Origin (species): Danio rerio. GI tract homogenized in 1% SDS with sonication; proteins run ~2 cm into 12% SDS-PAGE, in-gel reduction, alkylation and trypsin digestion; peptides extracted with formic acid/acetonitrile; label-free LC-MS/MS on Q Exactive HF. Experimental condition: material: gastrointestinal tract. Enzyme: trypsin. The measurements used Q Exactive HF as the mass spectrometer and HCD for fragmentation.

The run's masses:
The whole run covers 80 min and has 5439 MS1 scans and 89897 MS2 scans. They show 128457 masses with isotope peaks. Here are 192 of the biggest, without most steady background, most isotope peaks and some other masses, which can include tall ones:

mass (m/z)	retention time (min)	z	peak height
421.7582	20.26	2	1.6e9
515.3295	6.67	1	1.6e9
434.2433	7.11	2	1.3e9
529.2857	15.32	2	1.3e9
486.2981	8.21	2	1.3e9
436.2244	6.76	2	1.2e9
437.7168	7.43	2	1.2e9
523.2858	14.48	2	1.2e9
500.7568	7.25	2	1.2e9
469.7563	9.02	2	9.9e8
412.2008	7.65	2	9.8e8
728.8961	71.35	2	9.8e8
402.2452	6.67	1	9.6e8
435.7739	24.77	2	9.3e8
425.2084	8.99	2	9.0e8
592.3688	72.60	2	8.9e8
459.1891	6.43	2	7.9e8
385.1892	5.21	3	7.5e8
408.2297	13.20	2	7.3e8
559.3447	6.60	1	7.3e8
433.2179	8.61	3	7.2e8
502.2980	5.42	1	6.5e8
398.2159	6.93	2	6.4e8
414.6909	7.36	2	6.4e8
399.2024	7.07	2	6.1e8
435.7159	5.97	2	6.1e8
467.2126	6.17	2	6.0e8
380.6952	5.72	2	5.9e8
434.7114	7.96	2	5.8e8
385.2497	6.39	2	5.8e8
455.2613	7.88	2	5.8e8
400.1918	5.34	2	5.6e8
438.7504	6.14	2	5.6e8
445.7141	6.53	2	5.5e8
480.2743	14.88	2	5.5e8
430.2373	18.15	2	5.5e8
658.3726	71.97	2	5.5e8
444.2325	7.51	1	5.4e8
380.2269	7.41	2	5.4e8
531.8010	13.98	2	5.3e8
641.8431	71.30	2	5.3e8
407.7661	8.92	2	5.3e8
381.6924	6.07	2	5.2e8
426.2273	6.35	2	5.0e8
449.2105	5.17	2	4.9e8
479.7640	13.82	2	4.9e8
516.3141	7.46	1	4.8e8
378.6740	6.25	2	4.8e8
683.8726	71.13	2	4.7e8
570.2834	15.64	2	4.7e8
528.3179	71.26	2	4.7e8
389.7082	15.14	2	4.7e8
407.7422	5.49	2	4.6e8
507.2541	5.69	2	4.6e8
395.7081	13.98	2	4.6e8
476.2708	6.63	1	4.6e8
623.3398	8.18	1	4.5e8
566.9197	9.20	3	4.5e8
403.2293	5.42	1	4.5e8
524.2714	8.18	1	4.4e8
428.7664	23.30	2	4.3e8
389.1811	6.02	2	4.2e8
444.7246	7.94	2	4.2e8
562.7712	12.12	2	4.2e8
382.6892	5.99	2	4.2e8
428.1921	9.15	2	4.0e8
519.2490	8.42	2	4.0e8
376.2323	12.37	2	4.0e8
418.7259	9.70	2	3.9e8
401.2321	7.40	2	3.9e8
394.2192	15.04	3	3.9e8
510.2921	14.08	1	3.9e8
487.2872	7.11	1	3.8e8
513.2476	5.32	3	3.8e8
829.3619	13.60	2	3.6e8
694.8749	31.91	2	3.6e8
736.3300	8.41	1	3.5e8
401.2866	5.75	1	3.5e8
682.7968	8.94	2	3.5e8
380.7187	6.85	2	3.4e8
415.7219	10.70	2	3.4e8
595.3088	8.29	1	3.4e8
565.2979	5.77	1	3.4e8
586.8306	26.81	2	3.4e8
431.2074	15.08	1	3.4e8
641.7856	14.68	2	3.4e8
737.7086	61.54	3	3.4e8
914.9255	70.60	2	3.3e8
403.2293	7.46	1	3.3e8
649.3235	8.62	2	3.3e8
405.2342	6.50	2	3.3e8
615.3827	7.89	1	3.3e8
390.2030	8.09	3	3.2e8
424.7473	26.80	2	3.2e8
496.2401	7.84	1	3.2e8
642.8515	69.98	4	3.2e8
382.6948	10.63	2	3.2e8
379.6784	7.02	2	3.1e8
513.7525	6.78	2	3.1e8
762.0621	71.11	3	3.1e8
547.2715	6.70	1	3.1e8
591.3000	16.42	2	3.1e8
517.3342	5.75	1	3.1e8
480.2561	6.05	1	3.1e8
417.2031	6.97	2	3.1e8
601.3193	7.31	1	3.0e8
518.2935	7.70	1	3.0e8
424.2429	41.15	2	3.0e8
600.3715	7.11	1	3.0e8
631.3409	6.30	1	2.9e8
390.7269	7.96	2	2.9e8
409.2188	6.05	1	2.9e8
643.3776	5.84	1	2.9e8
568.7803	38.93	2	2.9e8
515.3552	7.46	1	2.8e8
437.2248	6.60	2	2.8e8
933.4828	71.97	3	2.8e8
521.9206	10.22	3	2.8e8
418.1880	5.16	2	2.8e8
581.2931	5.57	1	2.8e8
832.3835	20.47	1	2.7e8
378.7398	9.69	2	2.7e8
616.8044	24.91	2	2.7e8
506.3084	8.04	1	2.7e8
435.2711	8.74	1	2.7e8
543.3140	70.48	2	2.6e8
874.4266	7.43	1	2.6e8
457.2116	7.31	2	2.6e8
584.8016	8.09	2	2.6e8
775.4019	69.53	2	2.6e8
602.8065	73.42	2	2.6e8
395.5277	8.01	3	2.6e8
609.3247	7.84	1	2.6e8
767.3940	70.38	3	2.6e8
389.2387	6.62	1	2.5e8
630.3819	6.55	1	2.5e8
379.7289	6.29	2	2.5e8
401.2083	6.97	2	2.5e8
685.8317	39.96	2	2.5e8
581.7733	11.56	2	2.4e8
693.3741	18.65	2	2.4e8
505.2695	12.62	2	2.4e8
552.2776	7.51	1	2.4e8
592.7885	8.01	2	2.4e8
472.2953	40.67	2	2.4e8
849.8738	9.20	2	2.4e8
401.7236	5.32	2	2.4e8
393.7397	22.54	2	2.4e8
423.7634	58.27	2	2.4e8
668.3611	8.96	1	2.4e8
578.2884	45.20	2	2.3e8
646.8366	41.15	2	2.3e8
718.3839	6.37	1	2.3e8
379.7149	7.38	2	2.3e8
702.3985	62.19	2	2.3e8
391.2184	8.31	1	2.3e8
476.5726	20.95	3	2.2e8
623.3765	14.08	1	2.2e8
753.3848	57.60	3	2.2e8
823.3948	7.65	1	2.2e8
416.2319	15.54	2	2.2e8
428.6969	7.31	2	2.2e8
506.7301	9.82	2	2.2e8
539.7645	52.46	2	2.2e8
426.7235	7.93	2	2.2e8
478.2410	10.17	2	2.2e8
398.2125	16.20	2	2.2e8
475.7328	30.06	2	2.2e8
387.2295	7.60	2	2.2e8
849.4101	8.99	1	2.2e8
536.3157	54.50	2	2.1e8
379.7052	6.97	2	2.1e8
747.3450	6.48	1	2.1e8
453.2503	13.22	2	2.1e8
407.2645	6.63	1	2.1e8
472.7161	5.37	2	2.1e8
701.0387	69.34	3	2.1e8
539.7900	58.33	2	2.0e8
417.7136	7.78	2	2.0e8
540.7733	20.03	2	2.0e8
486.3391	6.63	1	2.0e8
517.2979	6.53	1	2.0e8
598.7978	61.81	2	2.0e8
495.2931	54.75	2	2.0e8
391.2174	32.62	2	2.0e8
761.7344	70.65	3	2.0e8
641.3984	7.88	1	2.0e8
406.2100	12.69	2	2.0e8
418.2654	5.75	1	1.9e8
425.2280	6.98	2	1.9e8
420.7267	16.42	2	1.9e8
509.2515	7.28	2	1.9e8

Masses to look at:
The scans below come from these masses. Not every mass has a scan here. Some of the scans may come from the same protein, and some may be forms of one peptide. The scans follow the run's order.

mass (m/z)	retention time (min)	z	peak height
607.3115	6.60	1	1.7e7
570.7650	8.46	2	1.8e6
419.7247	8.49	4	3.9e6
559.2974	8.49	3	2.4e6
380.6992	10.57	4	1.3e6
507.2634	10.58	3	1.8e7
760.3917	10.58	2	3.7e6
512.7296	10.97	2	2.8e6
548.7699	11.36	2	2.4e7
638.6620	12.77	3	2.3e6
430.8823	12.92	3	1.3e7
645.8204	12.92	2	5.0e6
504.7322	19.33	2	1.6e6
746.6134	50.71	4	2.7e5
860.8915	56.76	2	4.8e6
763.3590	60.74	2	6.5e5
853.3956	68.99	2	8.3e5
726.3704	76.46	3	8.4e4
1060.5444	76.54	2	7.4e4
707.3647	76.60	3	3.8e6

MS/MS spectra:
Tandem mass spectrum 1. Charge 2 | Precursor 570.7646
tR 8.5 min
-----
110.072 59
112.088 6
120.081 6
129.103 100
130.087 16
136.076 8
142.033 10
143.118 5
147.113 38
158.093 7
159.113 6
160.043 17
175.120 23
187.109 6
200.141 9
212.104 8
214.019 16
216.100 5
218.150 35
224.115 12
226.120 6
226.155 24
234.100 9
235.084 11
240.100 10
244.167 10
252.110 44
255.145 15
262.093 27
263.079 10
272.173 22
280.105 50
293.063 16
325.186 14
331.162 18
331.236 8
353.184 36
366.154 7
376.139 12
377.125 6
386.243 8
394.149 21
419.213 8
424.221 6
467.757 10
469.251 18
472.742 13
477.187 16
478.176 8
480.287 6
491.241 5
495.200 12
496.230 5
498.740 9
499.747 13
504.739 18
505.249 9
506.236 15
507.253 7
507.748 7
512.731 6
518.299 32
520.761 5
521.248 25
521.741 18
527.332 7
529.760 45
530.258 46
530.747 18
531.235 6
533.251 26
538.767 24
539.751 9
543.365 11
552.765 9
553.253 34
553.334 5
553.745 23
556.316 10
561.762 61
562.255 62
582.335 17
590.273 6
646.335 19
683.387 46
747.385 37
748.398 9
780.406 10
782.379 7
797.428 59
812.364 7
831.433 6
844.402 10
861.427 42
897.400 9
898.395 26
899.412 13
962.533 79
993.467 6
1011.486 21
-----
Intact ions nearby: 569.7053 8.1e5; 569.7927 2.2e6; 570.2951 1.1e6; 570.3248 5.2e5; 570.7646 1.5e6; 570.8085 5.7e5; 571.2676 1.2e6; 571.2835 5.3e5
Fragment matches:
175.120  y1
272.173  y2
419.213  y3
533.251  y4
646.335  y5
747.385  y6
861.427  y7
499.747  y8 2+
280.105  b2
394.149  b3
495.200  b4
158.093  y1-NH3
255.145  y2-NH3
469.251  y4-CH4SO
582.335  y5-CH4SO
683.387  y6-CH4SO
797.428  y7-CH4SO
844.402  y7-NH3
262.093  b2-H2O
263.079  b2-NH3
376.139  b3-H2O
377.125  b3-NH3
477.187  b4-H2O
478.176  b4-NH3
590.273  b5-H2O
252.110  a2
366.154  a3
538.767  precursor-CH4SO 2+
561.762  precursor-H2O 2+
562.255  precursor-NH3 2+
110.072  Imm-H
112.088  Imm-R-NH3
Leading candidate: (fo)-NHNTINM(ox)PR, good

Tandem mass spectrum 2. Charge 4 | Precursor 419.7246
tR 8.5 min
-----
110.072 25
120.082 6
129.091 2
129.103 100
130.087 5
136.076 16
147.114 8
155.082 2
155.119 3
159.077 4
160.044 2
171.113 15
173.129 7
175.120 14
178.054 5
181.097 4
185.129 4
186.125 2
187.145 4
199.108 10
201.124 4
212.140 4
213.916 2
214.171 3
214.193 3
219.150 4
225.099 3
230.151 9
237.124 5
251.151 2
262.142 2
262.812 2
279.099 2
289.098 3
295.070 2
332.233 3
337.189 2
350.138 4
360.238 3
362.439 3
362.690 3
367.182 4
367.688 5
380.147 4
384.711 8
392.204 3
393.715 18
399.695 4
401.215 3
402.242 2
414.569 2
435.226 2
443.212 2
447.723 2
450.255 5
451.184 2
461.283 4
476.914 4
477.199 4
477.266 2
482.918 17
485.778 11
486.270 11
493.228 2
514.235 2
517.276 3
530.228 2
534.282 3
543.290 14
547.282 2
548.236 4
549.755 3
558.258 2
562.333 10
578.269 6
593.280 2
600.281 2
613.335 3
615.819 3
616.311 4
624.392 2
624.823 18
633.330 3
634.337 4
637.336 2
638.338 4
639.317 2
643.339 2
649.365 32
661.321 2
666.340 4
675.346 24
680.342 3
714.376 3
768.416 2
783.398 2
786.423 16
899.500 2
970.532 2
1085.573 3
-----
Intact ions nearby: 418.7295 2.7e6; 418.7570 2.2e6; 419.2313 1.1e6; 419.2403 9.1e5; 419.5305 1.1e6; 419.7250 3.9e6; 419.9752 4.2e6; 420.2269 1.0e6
Fragment matches:
175.120  y1
360.238  y3
461.283  y4
562.333  y5
649.365  y6
786.423  y7
393.715  y7 2+
262.812  y7 3+
450.255  y8 2+
485.778  y9 2+
1085.573  y10
543.290  y10 2+
624.823  y11 2+
675.346  y12 2+
482.918  y13 3+
362.439  y13 4+
230.151  b2
768.416  y7-H2O
384.711  y7-H2O 2+
477.266  y9-NH3 2+
534.282  y10-H2O 2+
615.819  y11-H2O 2+
616.311  y11-NH3 2+
666.340  y12-H2O 2+
212.140  b2-H2O
159.077  internal-TG
171.113  internal-PT-CO
181.097  internal-PT-H2O
185.129  internal-AL
186.125  internal-GK
199.108  internal-PT
225.099  internal-HS
251.151  internal-LH
279.099  internal-YD
350.138  internal-YDA
380.147  internal-TYD
451.184  internal-TYDA
477.199  internal-PTYD
548.236  internal-PTYDA
661.321  internal-PTYDAL
110.072  Imm-H
136.076  Imm-Y
362.690  y13 4+ iso1
Leading candidate: TKPTYDALHSTTGKR, firm

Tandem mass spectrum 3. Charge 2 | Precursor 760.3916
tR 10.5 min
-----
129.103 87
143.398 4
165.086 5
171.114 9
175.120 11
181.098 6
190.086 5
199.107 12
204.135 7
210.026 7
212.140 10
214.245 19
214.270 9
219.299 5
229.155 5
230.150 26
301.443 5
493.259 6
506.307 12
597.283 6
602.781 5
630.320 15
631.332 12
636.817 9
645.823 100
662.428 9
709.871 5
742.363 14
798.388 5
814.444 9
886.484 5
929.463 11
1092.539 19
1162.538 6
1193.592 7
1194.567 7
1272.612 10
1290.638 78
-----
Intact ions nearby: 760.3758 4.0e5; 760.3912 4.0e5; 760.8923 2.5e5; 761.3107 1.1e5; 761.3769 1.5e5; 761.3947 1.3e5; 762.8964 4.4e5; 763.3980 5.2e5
Compared with scan 2, the neutral mass is about 156.10 Da lighter. Recurring here: scan 2's b2. Moved by the same mass: that scan's y3 to 204.135 (y2 here), y6 to 493.259 (y5 here), y7 to 630.320 (y6 here), y10 to 929.463 (y9 here).
Fragment matches:
204.135  y2
493.259  y5
630.320  y6
814.444  y8
929.463  y9
1092.539  y10
1193.592  y11
1290.638  y12
645.823  y12 2+
709.871  y13 2+
230.150  b2
129.103  y1-H2O
1272.612  y12-H2O
636.817  y12-H2O 2+
212.140  b2-H2O
171.114  internal-PT-CO
181.098  internal-PT-H2O
199.107  internal-PT
Leading candidate: TKPTYDALHSTTGK, firm

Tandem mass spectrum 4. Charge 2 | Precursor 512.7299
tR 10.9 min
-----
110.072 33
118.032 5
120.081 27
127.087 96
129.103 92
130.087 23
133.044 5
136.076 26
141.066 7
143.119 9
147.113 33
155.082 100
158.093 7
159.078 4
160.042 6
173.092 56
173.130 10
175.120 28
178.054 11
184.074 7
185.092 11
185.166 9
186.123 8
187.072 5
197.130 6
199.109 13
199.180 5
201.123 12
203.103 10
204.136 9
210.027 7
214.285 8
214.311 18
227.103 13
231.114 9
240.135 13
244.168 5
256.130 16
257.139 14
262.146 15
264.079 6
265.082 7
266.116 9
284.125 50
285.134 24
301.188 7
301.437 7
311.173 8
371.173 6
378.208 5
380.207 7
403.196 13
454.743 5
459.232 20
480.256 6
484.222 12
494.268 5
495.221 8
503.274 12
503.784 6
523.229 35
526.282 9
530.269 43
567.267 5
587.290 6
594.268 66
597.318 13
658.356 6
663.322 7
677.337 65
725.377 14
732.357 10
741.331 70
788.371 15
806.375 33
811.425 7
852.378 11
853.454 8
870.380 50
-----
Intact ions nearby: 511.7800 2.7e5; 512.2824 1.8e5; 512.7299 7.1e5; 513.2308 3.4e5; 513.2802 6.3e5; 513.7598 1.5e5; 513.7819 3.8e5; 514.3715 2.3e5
Fragment matches:
175.120  y1
523.229  y4
594.268  y5
741.331  y6
371.173  y6 2+
870.380  y7
484.222  y8 2+
155.082  b2
284.125  b3
158.093  y1-NH3
459.232  y4-CH4SO
530.269  y5-CH4SO
677.337  y6-CH4SO
266.116  b3-H2O
127.087  a2
256.130  a3
199.109  internal-PE-CO
227.103  internal-PE
120.081  Imm-F
Leading candidate: GPEFANM(ox)SR, firm

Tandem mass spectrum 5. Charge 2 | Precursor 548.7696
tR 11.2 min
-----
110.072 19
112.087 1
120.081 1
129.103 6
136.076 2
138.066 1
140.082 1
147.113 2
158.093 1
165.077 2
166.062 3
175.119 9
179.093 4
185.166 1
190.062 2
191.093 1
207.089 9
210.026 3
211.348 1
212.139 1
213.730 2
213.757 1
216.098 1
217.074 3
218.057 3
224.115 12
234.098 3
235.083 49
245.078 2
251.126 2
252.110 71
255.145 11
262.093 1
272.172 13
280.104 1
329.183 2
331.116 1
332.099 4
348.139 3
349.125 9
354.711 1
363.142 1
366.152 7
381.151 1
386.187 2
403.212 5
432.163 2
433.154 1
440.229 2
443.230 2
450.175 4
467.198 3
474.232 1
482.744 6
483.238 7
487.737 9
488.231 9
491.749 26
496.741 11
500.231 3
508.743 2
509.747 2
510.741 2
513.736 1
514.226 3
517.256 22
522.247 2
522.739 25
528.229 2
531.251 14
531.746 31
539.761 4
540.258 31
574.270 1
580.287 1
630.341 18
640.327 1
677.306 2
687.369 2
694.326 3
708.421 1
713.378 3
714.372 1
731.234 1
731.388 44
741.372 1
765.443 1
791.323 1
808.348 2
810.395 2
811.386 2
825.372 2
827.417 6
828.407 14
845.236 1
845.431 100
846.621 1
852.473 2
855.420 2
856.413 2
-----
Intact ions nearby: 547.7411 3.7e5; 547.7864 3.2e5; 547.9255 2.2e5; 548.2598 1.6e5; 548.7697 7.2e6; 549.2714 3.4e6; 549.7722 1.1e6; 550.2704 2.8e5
Fragment matches:
175.119  y1
272.172  y2
403.212  y3
517.256  y4
630.341  y5
731.388  y6
845.431  y7
491.749  y8 2+
252.110  b2
366.152  b3
467.198  b4
580.287  b5
694.326  b6
825.372  b7
158.093  y1-NH3
255.145  y2-NH3
386.187  y3-NH3
500.231  y4-NH3
713.378  y6-H2O
827.417  y7-H2O
828.407  y7-NH3
482.744  y8-H2O 2+
483.238  y8-NH3 2+
234.098  b2-H2O
235.083  b2-NH3
348.139  b3-H2O
349.125  b3-NH3
450.175  b4-NH3
677.306  b6-NH3
808.348  b7-NH3
224.115  a2
539.761  precursor-H2O 2+
540.258  precursor-NH3 2+
216.098  internal-NT
329.183  internal-NTI
110.072  Imm-H
112.087  Imm-R-NH3
Leading candidate: NHNTINMPR, firm

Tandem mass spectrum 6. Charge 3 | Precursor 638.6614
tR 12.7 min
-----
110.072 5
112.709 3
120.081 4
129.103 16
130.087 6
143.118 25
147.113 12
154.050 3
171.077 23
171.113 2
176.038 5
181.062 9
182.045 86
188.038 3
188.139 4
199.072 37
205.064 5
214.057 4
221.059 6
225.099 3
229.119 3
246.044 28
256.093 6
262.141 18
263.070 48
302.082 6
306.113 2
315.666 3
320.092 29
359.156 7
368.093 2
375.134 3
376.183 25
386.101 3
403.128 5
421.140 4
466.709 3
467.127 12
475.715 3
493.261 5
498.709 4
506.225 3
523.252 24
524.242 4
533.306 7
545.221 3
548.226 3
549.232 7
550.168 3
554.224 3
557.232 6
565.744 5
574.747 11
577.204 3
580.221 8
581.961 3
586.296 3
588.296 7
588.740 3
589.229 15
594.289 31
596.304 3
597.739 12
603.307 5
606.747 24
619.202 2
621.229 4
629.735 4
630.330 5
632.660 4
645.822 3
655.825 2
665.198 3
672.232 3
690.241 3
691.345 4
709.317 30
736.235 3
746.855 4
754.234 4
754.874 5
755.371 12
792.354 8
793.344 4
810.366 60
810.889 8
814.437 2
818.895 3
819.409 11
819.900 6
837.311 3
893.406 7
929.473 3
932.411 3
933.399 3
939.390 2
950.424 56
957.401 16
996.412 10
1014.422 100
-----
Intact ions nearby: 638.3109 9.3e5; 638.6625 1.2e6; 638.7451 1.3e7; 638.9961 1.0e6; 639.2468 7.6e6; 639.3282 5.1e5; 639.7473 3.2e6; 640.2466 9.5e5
Compared with scan 3, the neutral mass is about 394.19 Da heavier. Recurring here: scan 3's y5, y6, y8, y9 and y12 2+.
Fragment matches:
147.113  y1
493.261  y5
630.330  y6
315.666  y6 2+
814.437  y8
929.473  y9
645.822  y12 2+
581.961  y16 3+
171.113  b2
586.296  b11 2+
754.874  b14 2+
129.103  y1-H2O
130.087  y1-NH3
588.296  y11-H2O 2+
819.900  y15-H2O 2+
143.118  a2
632.660  precursor-H2O 3+
110.072  Imm-H
Leading candidate: GLSHTKPTYDALHSTTGK, fair

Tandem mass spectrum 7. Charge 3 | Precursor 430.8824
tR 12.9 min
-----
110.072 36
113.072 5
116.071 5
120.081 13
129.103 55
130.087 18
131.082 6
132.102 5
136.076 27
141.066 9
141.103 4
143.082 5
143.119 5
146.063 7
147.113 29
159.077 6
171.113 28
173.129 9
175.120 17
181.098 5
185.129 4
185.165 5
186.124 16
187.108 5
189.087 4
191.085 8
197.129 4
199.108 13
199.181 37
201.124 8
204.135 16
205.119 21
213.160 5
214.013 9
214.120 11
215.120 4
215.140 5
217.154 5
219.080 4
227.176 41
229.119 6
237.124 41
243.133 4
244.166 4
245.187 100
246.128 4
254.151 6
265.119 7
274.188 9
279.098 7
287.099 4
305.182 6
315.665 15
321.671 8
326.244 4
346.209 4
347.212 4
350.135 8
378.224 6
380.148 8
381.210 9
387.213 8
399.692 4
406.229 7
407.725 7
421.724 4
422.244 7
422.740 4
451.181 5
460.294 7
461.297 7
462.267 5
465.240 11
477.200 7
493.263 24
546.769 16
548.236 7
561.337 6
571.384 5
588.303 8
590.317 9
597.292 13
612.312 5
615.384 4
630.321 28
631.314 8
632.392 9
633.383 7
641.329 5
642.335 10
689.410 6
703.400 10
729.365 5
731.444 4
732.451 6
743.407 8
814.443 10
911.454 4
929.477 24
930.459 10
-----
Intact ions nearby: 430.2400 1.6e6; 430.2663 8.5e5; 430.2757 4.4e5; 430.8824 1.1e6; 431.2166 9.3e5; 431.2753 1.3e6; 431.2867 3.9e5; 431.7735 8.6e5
Against scan 3, the neutral mass is about 229.14 Da lighter. Shared peaks include scan 3's y2, y5, y6, y8 and y9.
Fragment matches:
147.113  y1
204.135  y2
305.182  y3
406.229  y4
493.263  y5
630.321  y6
315.665  y6 2+
743.407  y7
814.443  y8
407.725  y8 2+
929.477  y9
465.240  y9 2+
546.769  y10 2+
597.292  y11 2+
199.108  b2
477.200  b4
548.236  b5
399.692  b7 2+
129.103  y1-H2O
130.087  y1-NH3
186.124  y2-H2O
187.108  y2-NH3
612.312  y6-H2O
911.454  y9-H2O
181.098  b2-H2O
171.113  a2
350.135  internal-YDA
380.148  internal-TYD
451.181  internal-TYDA
110.072  Imm-H
136.076  Imm-Y
Leading candidate: PTYDALHSTTGK, firm

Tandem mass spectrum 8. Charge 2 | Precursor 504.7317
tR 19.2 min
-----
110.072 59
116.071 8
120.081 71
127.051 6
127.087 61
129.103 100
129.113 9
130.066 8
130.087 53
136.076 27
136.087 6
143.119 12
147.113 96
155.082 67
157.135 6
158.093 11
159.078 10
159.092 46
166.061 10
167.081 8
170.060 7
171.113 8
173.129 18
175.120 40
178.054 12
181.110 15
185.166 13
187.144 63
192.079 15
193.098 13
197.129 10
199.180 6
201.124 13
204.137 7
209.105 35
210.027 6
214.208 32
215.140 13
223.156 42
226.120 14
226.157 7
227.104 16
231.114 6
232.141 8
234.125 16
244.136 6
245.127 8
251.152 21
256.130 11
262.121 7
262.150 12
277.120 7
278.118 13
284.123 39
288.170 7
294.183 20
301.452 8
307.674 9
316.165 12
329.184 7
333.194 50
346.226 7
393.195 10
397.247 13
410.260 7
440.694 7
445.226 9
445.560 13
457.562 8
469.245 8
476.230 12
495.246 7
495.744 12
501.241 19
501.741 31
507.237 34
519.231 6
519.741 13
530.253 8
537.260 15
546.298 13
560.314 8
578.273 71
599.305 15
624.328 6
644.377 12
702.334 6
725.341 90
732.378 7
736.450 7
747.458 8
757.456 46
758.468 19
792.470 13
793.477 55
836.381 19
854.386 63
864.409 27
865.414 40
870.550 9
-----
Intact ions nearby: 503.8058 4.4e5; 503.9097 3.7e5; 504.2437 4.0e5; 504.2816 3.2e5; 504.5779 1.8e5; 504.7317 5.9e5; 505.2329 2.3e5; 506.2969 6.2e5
Relative to scan 4, the neutral mass is about 16.00 Da lighter. Recurring here: that scan's b2, b3 and y1. Moved by the same mass, divided by the ion's charge: that scan's y4 to 507.237, y5 to 578.273, y6 to 725.341, y7 to 854.386, y8 2+ to 476.230.
Fragment matches:
175.120  y1
262.150  y2
393.195  y3
507.237  y4
578.273  y5
725.341  y6
854.386  y7
476.230  y8 2+
155.082  b2
284.123  b3
158.093  y1-NH3
245.127  y2-NH3
836.381  y7-H2O
127.087  a2
256.130  a3
120.081  Imm-F
129.113  Imm-R
Leading candidate: GPEFANMSR, firm

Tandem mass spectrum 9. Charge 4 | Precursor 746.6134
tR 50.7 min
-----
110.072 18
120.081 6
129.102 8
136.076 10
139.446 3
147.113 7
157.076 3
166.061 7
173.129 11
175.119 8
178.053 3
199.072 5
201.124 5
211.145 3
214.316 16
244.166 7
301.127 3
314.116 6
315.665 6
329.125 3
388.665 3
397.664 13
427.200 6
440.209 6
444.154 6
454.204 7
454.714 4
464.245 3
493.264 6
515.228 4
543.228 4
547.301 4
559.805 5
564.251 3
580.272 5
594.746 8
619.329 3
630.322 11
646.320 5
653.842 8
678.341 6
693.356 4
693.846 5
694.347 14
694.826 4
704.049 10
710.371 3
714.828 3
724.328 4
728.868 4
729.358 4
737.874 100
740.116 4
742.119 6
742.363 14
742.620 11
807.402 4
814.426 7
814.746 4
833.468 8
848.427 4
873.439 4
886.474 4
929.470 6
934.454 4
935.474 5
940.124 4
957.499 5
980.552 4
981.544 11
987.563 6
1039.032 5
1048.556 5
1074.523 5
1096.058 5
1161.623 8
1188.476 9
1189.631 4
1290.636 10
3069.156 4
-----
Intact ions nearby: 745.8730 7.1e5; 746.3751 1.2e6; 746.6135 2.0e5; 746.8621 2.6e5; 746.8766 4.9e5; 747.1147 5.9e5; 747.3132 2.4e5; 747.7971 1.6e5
Compared with scan 3, the neutral mass is about 1463.66 Da heavier. The peaks in common include that scan's y5, y6, y9 and y12.
Fragment matches:
147.113  y1
493.264  y5
630.322  y6
315.665  y6 2+
929.470  y9
1290.636  y12
957.499  y18 2+
1039.032  y19 2+
940.124  y25 3+
166.061  b1
329.125  b2
444.154  b3
543.228  b4
397.664  b6 2+
454.204  b7 2+
564.251  b9 2+
129.102  y1-H2O
1074.523  y10-H2O
388.665  b6-H2O 2+
724.328  b12-NH3 2+
301.127  a2
515.228  a4
742.119  precursor-H2O 4+
742.363  precursor-NH3 4+
110.072  Imm-H
136.076  Imm-Y
742.620  precursor-NH3 4+ iso1
Leading candidate: (fo)-HYDVHNLYGLSHTKPTYDALHSTTGK, good

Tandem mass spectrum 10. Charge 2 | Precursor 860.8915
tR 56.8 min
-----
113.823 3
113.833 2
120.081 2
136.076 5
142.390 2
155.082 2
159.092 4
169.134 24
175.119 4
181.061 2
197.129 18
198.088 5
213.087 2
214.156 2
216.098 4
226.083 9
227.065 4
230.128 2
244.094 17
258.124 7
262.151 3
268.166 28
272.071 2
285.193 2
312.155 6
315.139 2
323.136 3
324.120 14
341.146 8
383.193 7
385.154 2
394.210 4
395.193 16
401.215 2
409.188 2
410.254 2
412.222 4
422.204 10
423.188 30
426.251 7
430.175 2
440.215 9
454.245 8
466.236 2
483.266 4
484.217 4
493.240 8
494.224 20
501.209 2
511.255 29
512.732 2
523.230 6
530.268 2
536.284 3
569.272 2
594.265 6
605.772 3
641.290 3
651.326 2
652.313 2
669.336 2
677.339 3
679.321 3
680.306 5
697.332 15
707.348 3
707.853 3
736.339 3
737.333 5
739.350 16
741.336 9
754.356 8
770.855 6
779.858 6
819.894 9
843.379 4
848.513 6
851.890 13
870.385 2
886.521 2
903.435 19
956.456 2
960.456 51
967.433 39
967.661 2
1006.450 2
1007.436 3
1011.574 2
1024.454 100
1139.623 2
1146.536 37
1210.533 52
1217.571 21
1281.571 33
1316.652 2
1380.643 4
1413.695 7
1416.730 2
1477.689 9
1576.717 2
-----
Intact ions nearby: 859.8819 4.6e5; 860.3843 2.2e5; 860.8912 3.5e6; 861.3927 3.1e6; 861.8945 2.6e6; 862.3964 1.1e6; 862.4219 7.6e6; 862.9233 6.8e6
Compared with scan 4, this peptide measures about 696.32 Da heavier. Recurring here: scan 4's y1, y4, y5, y6, y7 and y8 2+.
Fragment matches:
175.119  y1
262.151  y2
409.188  y3
523.230  y4
594.265  y5
741.336  y6
870.385  y7
967.433  y8
484.217  y8 2+
1024.454  y9
512.732  y9 2+
1210.533  y10
605.772  y10 2+
1281.571  y11
641.290  y11 2+
1380.643  y12
1477.689  y13
739.350  y13 2+
244.094  b2
341.146  b3
440.215  b4
511.255  b5
697.332  b6
754.356  b7
530.268  y5-CH4SO
677.339  y6-CH4SO
903.435  y8-CH4SO
960.456  y9-CH4SO
1006.450  y9-H2O
1007.436  y9-NH3
1146.536  y10-CH4SO
1217.571  y11-CH4SO
1413.695  y13-CH4SO
707.348  y13-CH4SO 2+
226.083  b2-H2O
227.065  b2-NH3
323.136  b3-H2O
324.120  b3-NH3
422.204  b4-H2O
423.188  b4-NH3
493.240  b5-H2O
494.224  b5-NH3
679.321  b6-H2O
680.306  b6-NH3
736.339  b7-H2O
737.333  b7-NH3
216.098  a2
412.222  a4
669.336  a6
851.890  precursor-H2O 2+
155.082  internal-GP
169.134  internal-PV-CO
197.129  internal-PV
213.087  internal-DP
230.128  internal-AW-CO
258.124  internal-AW
268.166  internal-PVA
312.155  internal-DPV
383.193  internal-DPVA
454.245  internal-PVAW
120.081  Imm-F
159.092  Imm-W
707.853  y13-CH4SO 2+ iso1
Leading candidate: QDPVAWGPEFANM(ox)SR, firm

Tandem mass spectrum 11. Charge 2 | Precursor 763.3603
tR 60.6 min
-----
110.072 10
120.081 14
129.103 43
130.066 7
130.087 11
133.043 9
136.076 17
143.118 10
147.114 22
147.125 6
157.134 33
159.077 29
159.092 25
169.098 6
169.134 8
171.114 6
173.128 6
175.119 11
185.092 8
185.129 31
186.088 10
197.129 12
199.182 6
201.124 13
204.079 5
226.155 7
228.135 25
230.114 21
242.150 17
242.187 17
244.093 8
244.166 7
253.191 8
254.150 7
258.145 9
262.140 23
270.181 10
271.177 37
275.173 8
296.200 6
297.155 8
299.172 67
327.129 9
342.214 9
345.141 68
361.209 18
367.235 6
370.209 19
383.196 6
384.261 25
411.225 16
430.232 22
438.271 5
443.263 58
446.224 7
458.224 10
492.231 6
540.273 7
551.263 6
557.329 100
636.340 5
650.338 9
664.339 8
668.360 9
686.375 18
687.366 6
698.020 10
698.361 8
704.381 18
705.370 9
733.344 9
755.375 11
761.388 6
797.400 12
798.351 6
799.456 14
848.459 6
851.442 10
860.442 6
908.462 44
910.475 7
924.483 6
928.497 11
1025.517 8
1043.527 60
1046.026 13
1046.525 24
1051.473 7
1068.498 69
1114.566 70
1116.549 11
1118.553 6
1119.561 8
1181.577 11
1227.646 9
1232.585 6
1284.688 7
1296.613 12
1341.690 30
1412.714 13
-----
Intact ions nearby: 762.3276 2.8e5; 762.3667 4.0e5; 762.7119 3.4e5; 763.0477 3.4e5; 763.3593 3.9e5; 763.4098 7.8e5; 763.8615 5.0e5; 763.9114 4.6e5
Fragment matches:
147.114  y1
275.173  y2
443.263  y4
704.381  y6
851.442  y7
908.462  y8
1068.498  y9
1181.577  y10
1296.613  y11
159.077  b2
230.114  b3
345.141  b4
458.224  b5
129.103  y1-H2O
130.087  y1-NH3
258.145  y2-NH3
540.273  y5-NH3
446.224  y8-NH3 2+
1051.473  y9-NH3
327.129  b4-H2O
430.232  a5
244.093  internal-GAD
297.155  internal-PAQ
120.081  Imm-F
133.043  Imm-C(cam)
Leading candidate: TGADIC(cam)GFFNPAQK, firm

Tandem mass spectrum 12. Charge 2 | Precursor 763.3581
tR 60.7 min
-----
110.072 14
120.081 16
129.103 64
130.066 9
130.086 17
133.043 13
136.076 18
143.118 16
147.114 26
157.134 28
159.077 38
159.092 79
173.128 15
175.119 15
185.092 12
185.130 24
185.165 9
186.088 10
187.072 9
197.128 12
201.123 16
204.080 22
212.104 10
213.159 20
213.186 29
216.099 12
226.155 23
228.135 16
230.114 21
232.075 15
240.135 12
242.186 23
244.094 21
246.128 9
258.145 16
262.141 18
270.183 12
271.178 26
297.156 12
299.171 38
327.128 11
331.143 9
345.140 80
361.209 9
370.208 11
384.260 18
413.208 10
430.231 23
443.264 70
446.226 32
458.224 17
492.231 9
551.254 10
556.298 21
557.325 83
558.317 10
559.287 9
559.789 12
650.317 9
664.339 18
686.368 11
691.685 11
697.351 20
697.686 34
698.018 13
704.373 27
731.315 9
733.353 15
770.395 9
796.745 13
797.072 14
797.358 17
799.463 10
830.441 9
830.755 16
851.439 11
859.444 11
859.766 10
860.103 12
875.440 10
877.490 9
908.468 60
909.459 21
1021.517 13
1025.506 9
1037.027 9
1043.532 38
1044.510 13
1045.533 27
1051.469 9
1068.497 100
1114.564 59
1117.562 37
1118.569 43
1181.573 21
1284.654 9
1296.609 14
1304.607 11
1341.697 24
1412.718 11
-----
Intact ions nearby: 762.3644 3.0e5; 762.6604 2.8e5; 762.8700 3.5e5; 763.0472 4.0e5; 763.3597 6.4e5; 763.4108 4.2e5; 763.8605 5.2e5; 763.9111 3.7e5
Same precursor as scan 11 and at about the same time. Recurring here: that scan's y1, y4, y6, y7, y8, y9, y10 and y11.
Fragment matches:
147.114  y1
443.264  y4
704.373  y6
851.439  y7
908.468  y8
1068.497  y9
1181.573  y10
1296.609  y11
159.077  b2
230.114  b3
345.140  b4
458.224  b5
129.103  y1-H2O
130.086  y1-NH3
258.145  y2-NH3
446.226  y8-NH3 2+
1051.469  y9-NH3
212.104  b3-H2O
327.128  b4-H2O
430.231  a5
244.094  internal-GAD
297.156  internal-PAQ
331.143  internal-IC(cam)G
120.081  Imm-F
133.043  Imm-C(cam)
Leading candidate: TGADIC(cam)GFFNPAQK, firm

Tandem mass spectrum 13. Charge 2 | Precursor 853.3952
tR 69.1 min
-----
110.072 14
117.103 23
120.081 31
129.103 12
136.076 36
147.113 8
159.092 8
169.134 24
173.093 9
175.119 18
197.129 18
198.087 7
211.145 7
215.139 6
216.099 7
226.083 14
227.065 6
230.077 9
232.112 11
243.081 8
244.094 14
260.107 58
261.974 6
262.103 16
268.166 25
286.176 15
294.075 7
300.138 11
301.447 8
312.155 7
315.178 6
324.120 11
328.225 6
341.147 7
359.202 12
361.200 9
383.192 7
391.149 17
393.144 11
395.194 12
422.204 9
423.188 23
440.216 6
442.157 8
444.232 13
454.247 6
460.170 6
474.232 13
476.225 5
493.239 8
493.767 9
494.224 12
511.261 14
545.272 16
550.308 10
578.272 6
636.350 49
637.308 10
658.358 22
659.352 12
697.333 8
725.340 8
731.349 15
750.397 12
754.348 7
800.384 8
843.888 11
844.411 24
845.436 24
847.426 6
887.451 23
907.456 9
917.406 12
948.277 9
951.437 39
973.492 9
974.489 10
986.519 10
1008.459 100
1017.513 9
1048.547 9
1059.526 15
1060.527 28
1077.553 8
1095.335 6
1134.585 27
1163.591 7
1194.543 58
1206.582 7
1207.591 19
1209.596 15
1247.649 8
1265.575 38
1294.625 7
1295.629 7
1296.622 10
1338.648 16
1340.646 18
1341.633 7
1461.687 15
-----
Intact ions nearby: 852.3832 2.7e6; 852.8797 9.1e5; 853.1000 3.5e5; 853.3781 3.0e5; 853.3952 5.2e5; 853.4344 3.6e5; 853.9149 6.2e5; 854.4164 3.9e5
Fragment matches:
175.119  y1
578.272  y5
725.340  y6
951.437  y8
476.225  y8 2+
1008.459  y9
1194.543  y10
1265.575  y11
1461.687  y13
731.349  y13 2+
244.094  b2
341.147  b3
440.216  b4
697.333  b6
754.348  b7
226.083  b2-H2O
227.065  b2-NH3
324.120  b3-NH3
422.204  b4-H2O
423.188  b4-NH3
493.239  b5-H2O
494.224  b5-NH3
216.099  a2
843.888  precursor-H2O 2+
268.166  internal-PVA
312.155  internal-DPV
383.192  internal-DPVA
454.247  internal-PVAW
120.081  Imm-F
159.092  Imm-W
Leading candidate: QDPVAWGPEFANMSR isolated at M+1, firm

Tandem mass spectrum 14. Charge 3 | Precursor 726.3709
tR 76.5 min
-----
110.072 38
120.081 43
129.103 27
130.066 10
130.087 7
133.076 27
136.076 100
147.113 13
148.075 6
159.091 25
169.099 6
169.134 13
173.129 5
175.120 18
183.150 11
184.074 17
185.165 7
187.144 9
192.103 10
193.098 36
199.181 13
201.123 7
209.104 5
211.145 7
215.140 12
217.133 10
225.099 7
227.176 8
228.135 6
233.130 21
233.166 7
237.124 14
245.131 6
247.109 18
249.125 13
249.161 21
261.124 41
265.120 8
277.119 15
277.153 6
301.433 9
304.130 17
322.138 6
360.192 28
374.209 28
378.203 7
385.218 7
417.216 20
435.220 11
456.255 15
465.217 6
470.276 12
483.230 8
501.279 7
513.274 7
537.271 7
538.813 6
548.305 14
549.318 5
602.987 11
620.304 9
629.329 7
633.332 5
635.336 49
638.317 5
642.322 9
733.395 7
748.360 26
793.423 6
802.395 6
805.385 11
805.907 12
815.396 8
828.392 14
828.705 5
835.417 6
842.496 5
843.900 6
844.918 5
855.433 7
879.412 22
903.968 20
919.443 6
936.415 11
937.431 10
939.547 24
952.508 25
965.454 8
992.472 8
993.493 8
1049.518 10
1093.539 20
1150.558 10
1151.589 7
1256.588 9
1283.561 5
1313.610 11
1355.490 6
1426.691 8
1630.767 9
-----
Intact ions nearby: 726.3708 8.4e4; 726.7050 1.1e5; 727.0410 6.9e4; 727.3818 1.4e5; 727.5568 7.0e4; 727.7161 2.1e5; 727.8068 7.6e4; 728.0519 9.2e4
Fragment matches:
147.113  y1
385.218  y3
456.255  y4
642.322  y5
805.385  y6
936.415  y7
1049.518  y8
1150.558  y9
1313.610  y10
1426.691  y11
843.900  y13 2+
265.120  b2
378.203  b3
129.103  y1-H2O
130.087  y1-NH3
247.109  b2-H2O
360.192  b3-H2O
733.395  b6-H2O
237.124  a2
374.209  internal-LPY
537.271  internal-PYLY
638.317  internal-PYLYT
110.072  Imm-H
136.076  Imm-Y
Leading candidate: YTLLPYLYTLMYE(cam)AHTK, speculative; alternatively (cam)-YTLLPYLYTLMYEAHTK, speculative
The peaks do not settle the modification site.

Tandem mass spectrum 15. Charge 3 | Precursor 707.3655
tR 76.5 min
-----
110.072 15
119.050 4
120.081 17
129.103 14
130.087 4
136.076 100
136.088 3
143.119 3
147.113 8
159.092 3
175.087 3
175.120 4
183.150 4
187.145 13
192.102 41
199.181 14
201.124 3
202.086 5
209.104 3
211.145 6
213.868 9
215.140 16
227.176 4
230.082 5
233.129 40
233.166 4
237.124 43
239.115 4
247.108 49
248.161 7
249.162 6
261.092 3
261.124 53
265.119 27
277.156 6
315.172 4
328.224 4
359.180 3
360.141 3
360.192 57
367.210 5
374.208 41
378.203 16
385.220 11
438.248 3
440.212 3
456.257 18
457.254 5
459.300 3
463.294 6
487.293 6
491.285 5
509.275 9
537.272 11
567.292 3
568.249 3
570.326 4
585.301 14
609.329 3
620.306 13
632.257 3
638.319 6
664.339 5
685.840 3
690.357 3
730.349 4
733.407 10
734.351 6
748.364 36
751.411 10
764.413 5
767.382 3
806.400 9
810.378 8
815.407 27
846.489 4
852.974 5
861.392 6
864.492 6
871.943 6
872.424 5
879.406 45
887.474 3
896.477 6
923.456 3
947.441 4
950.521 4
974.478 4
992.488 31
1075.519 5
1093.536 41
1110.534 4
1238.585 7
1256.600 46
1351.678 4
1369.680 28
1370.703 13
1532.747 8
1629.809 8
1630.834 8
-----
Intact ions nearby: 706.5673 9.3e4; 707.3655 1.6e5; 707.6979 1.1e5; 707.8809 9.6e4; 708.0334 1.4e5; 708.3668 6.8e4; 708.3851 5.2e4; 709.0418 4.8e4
Fragment matches:
147.113  y1
248.161  y2
385.220  y3
456.257  y4
585.301  y5
748.364  y6
879.406  y7
440.212  y7 2+
992.488  y8
1093.536  y9
1256.600  y10
1369.680  y11
1532.747  y12
1629.809  y13
815.407  y13 2+
871.943  y14 2+
265.119  b2
378.203  b3
491.285  b4
751.411  b6
864.492  b7
129.103  y1-H2O
130.087  y1-NH3
367.210  y3-H2O
438.248  y4-H2O
567.292  y5-H2O
730.349  y6-H2O
861.392  y7-H2O
974.478  y8-H2O
1075.519  y9-H2O
1238.585  y10-H2O
1351.678  y11-H2O
806.400  y13-H2O 2+
247.108  b2-H2O
360.192  b3-H2O
570.326  b5-H2O
846.489  b7-H2O
237.124  a2
463.294  a4
183.150  internal-LP-CO
187.145  internal-TL-CO
199.181  internal-LL-CO
209.104  internal-AH
211.145  internal-LP
215.140  internal-TL
227.176  internal-LL
233.129  internal-PY-CO
239.115  internal-HT
249.162  internal-YL-CO
261.124  internal-PY
277.156  internal-YL
328.224  internal-TLL
374.208  internal-LPY
487.293  internal-LLPY
537.272  internal-PYLY
638.319  internal-PYLYT
110.072  Imm-H
136.076  Imm-Y
Leading candidate: YTLLPYLYTLMYEAHTK, firm

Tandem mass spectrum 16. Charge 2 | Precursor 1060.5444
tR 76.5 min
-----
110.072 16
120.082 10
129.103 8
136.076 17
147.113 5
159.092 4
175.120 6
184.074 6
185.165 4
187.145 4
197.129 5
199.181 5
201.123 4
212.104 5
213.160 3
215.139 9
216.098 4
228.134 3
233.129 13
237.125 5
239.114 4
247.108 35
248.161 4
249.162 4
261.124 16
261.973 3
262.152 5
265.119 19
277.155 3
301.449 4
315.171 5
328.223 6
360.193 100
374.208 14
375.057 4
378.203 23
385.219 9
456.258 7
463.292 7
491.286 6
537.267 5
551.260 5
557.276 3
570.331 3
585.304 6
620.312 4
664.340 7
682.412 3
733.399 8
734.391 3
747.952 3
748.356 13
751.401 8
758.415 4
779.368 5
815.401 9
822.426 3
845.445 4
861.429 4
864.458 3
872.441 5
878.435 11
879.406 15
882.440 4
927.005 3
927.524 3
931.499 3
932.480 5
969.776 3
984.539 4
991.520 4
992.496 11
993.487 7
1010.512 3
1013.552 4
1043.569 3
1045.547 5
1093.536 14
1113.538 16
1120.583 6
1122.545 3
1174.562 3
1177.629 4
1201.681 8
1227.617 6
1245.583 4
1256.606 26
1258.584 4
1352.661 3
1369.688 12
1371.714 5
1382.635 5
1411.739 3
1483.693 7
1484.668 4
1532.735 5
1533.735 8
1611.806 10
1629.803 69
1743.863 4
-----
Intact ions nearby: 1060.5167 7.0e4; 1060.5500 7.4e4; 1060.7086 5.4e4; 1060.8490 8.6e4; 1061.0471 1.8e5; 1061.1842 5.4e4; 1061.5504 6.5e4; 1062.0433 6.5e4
Same neutral mass as scan 15, at another charge and at about the same time. The peaks in common include that scan's y7, y8, y9, y10, y11, y12, y13 and y13 2+.
Fragment matches:
147.113  y1
248.161  y2
385.219  y3
456.258  y4
585.304  y5
748.356  y6
879.406  y7
992.496  y8
1093.536  y9
1256.606  y10
1369.688  y11
1532.735  y12
1629.803  y13
815.401  y13 2+
265.119  b2
378.203  b3
491.286  b4
751.401  b6
129.103  y1-H2O
1352.661  y11-NH3
1611.806  y13-H2O
247.108  b2-H2O
360.193  b3-H2O
570.331  b5-H2O
733.399  b6-H2O
237.125  a2
463.292  a4
187.145  internal-TL-CO
197.129  internal-TL-H2O
215.139  internal-TL
233.129  internal-PY-CO
239.114  internal-HT
249.162  internal-YL-CO
261.124  internal-PY
277.155  internal-YL
328.223  internal-TLL
374.208  internal-LPY
110.072  Imm-H
136.076  Imm-Y
1533.735  y12 iso1
Leading candidate: YTLLPYLYTLMYEAHTK, firm

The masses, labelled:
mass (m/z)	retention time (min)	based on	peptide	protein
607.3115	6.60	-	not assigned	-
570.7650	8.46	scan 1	(fo)-NHNTINM(ox)PR	Sucrase-isomaltase, intestinal (A0AC58HWA7)
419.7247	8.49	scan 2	TKPTYDALHSTTGKR	Sucrase-isomaltase, intestinal (A0AC58HWA7)
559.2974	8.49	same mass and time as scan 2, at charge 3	TKPTYDALHSTTGKR	Sucrase-isomaltase, intestinal (A0AC58HWA7)
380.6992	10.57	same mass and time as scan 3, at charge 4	TKPTYDALHSTTGK	Sucrase-isomaltase, intestinal (A0AC58HWA7)
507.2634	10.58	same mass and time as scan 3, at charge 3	TKPTYDALHSTTGK	Sucrase-isomaltase, intestinal (A0AC58HWA7)
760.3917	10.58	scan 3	TKPTYDALHSTTGK	Sucrase-isomaltase, intestinal (A0AC58HWA7)
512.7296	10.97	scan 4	GPEFANM(ox)SR	Sucrase-isomaltase, intestinal (A0AC58HWA7)
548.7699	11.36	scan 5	NHNTINMPR	Sucrase-isomaltase, intestinal (A0AC58HWA7)
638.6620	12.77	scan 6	GLSHTKPTYDALHSTTGK (uncertain)	Sucrase-isomaltase, intestinal (A0AC58HWA7), if the peptide is right
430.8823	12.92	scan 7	PTYDALHSTTGK	Sucrase-isomaltase, intestinal (A0AC58HWA7)
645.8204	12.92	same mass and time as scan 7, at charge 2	PTYDALHSTTGK	Sucrase-isomaltase, intestinal (A0AC58HWA7)
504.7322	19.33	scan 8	GPEFANMSR	Sucrase-isomaltase, intestinal (A0AC58HWA7)
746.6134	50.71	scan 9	(fo)-HYDVHNLYGLSHTKPTYDALHSTTGK	Sucrase-isomaltase, intestinal (A0AC58HWA7)
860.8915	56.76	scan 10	QDPVAWGPEFANM(ox)SR	Sucrase-isomaltase, intestinal (A0AC58HWA7)
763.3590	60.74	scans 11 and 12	TGADIC(cam)GFFNPAQK	Sucrase-isomaltase, intestinal (A0AC58HWA7)
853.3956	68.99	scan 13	QDPVAWGPEFANMSR isolated at M+1	Sucrase-isomaltase, intestinal (A0AC58HWA7)
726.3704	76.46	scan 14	YTLLPYLYTLMYE(cam)AHTK (only a guess)	Sucrase-isomaltase, intestinal (A0AC58HWA7), if the peptide is right
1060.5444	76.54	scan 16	YTLLPYLYTLMYEAHTK	Sucrase-isomaltase, intestinal (A0AC58HWA7)
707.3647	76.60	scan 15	YTLLPYLYTLMYEAHTK	Sucrase-isomaltase, intestinal (A0AC58HWA7)

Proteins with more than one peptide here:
- Scans 1, 2, 3, 4, 5, 7, 8, 9, 10, 11, 12, 13, 15 and 16: 9 peptides of Sucrase-isomaltase, intestinal (si, A0AC58HWA7). These scans cover residues 1435-1461, 1509-1522, 1540-1563 and 1570-1586 of its 1809 residues. Scans 6 and 14 may belong here too.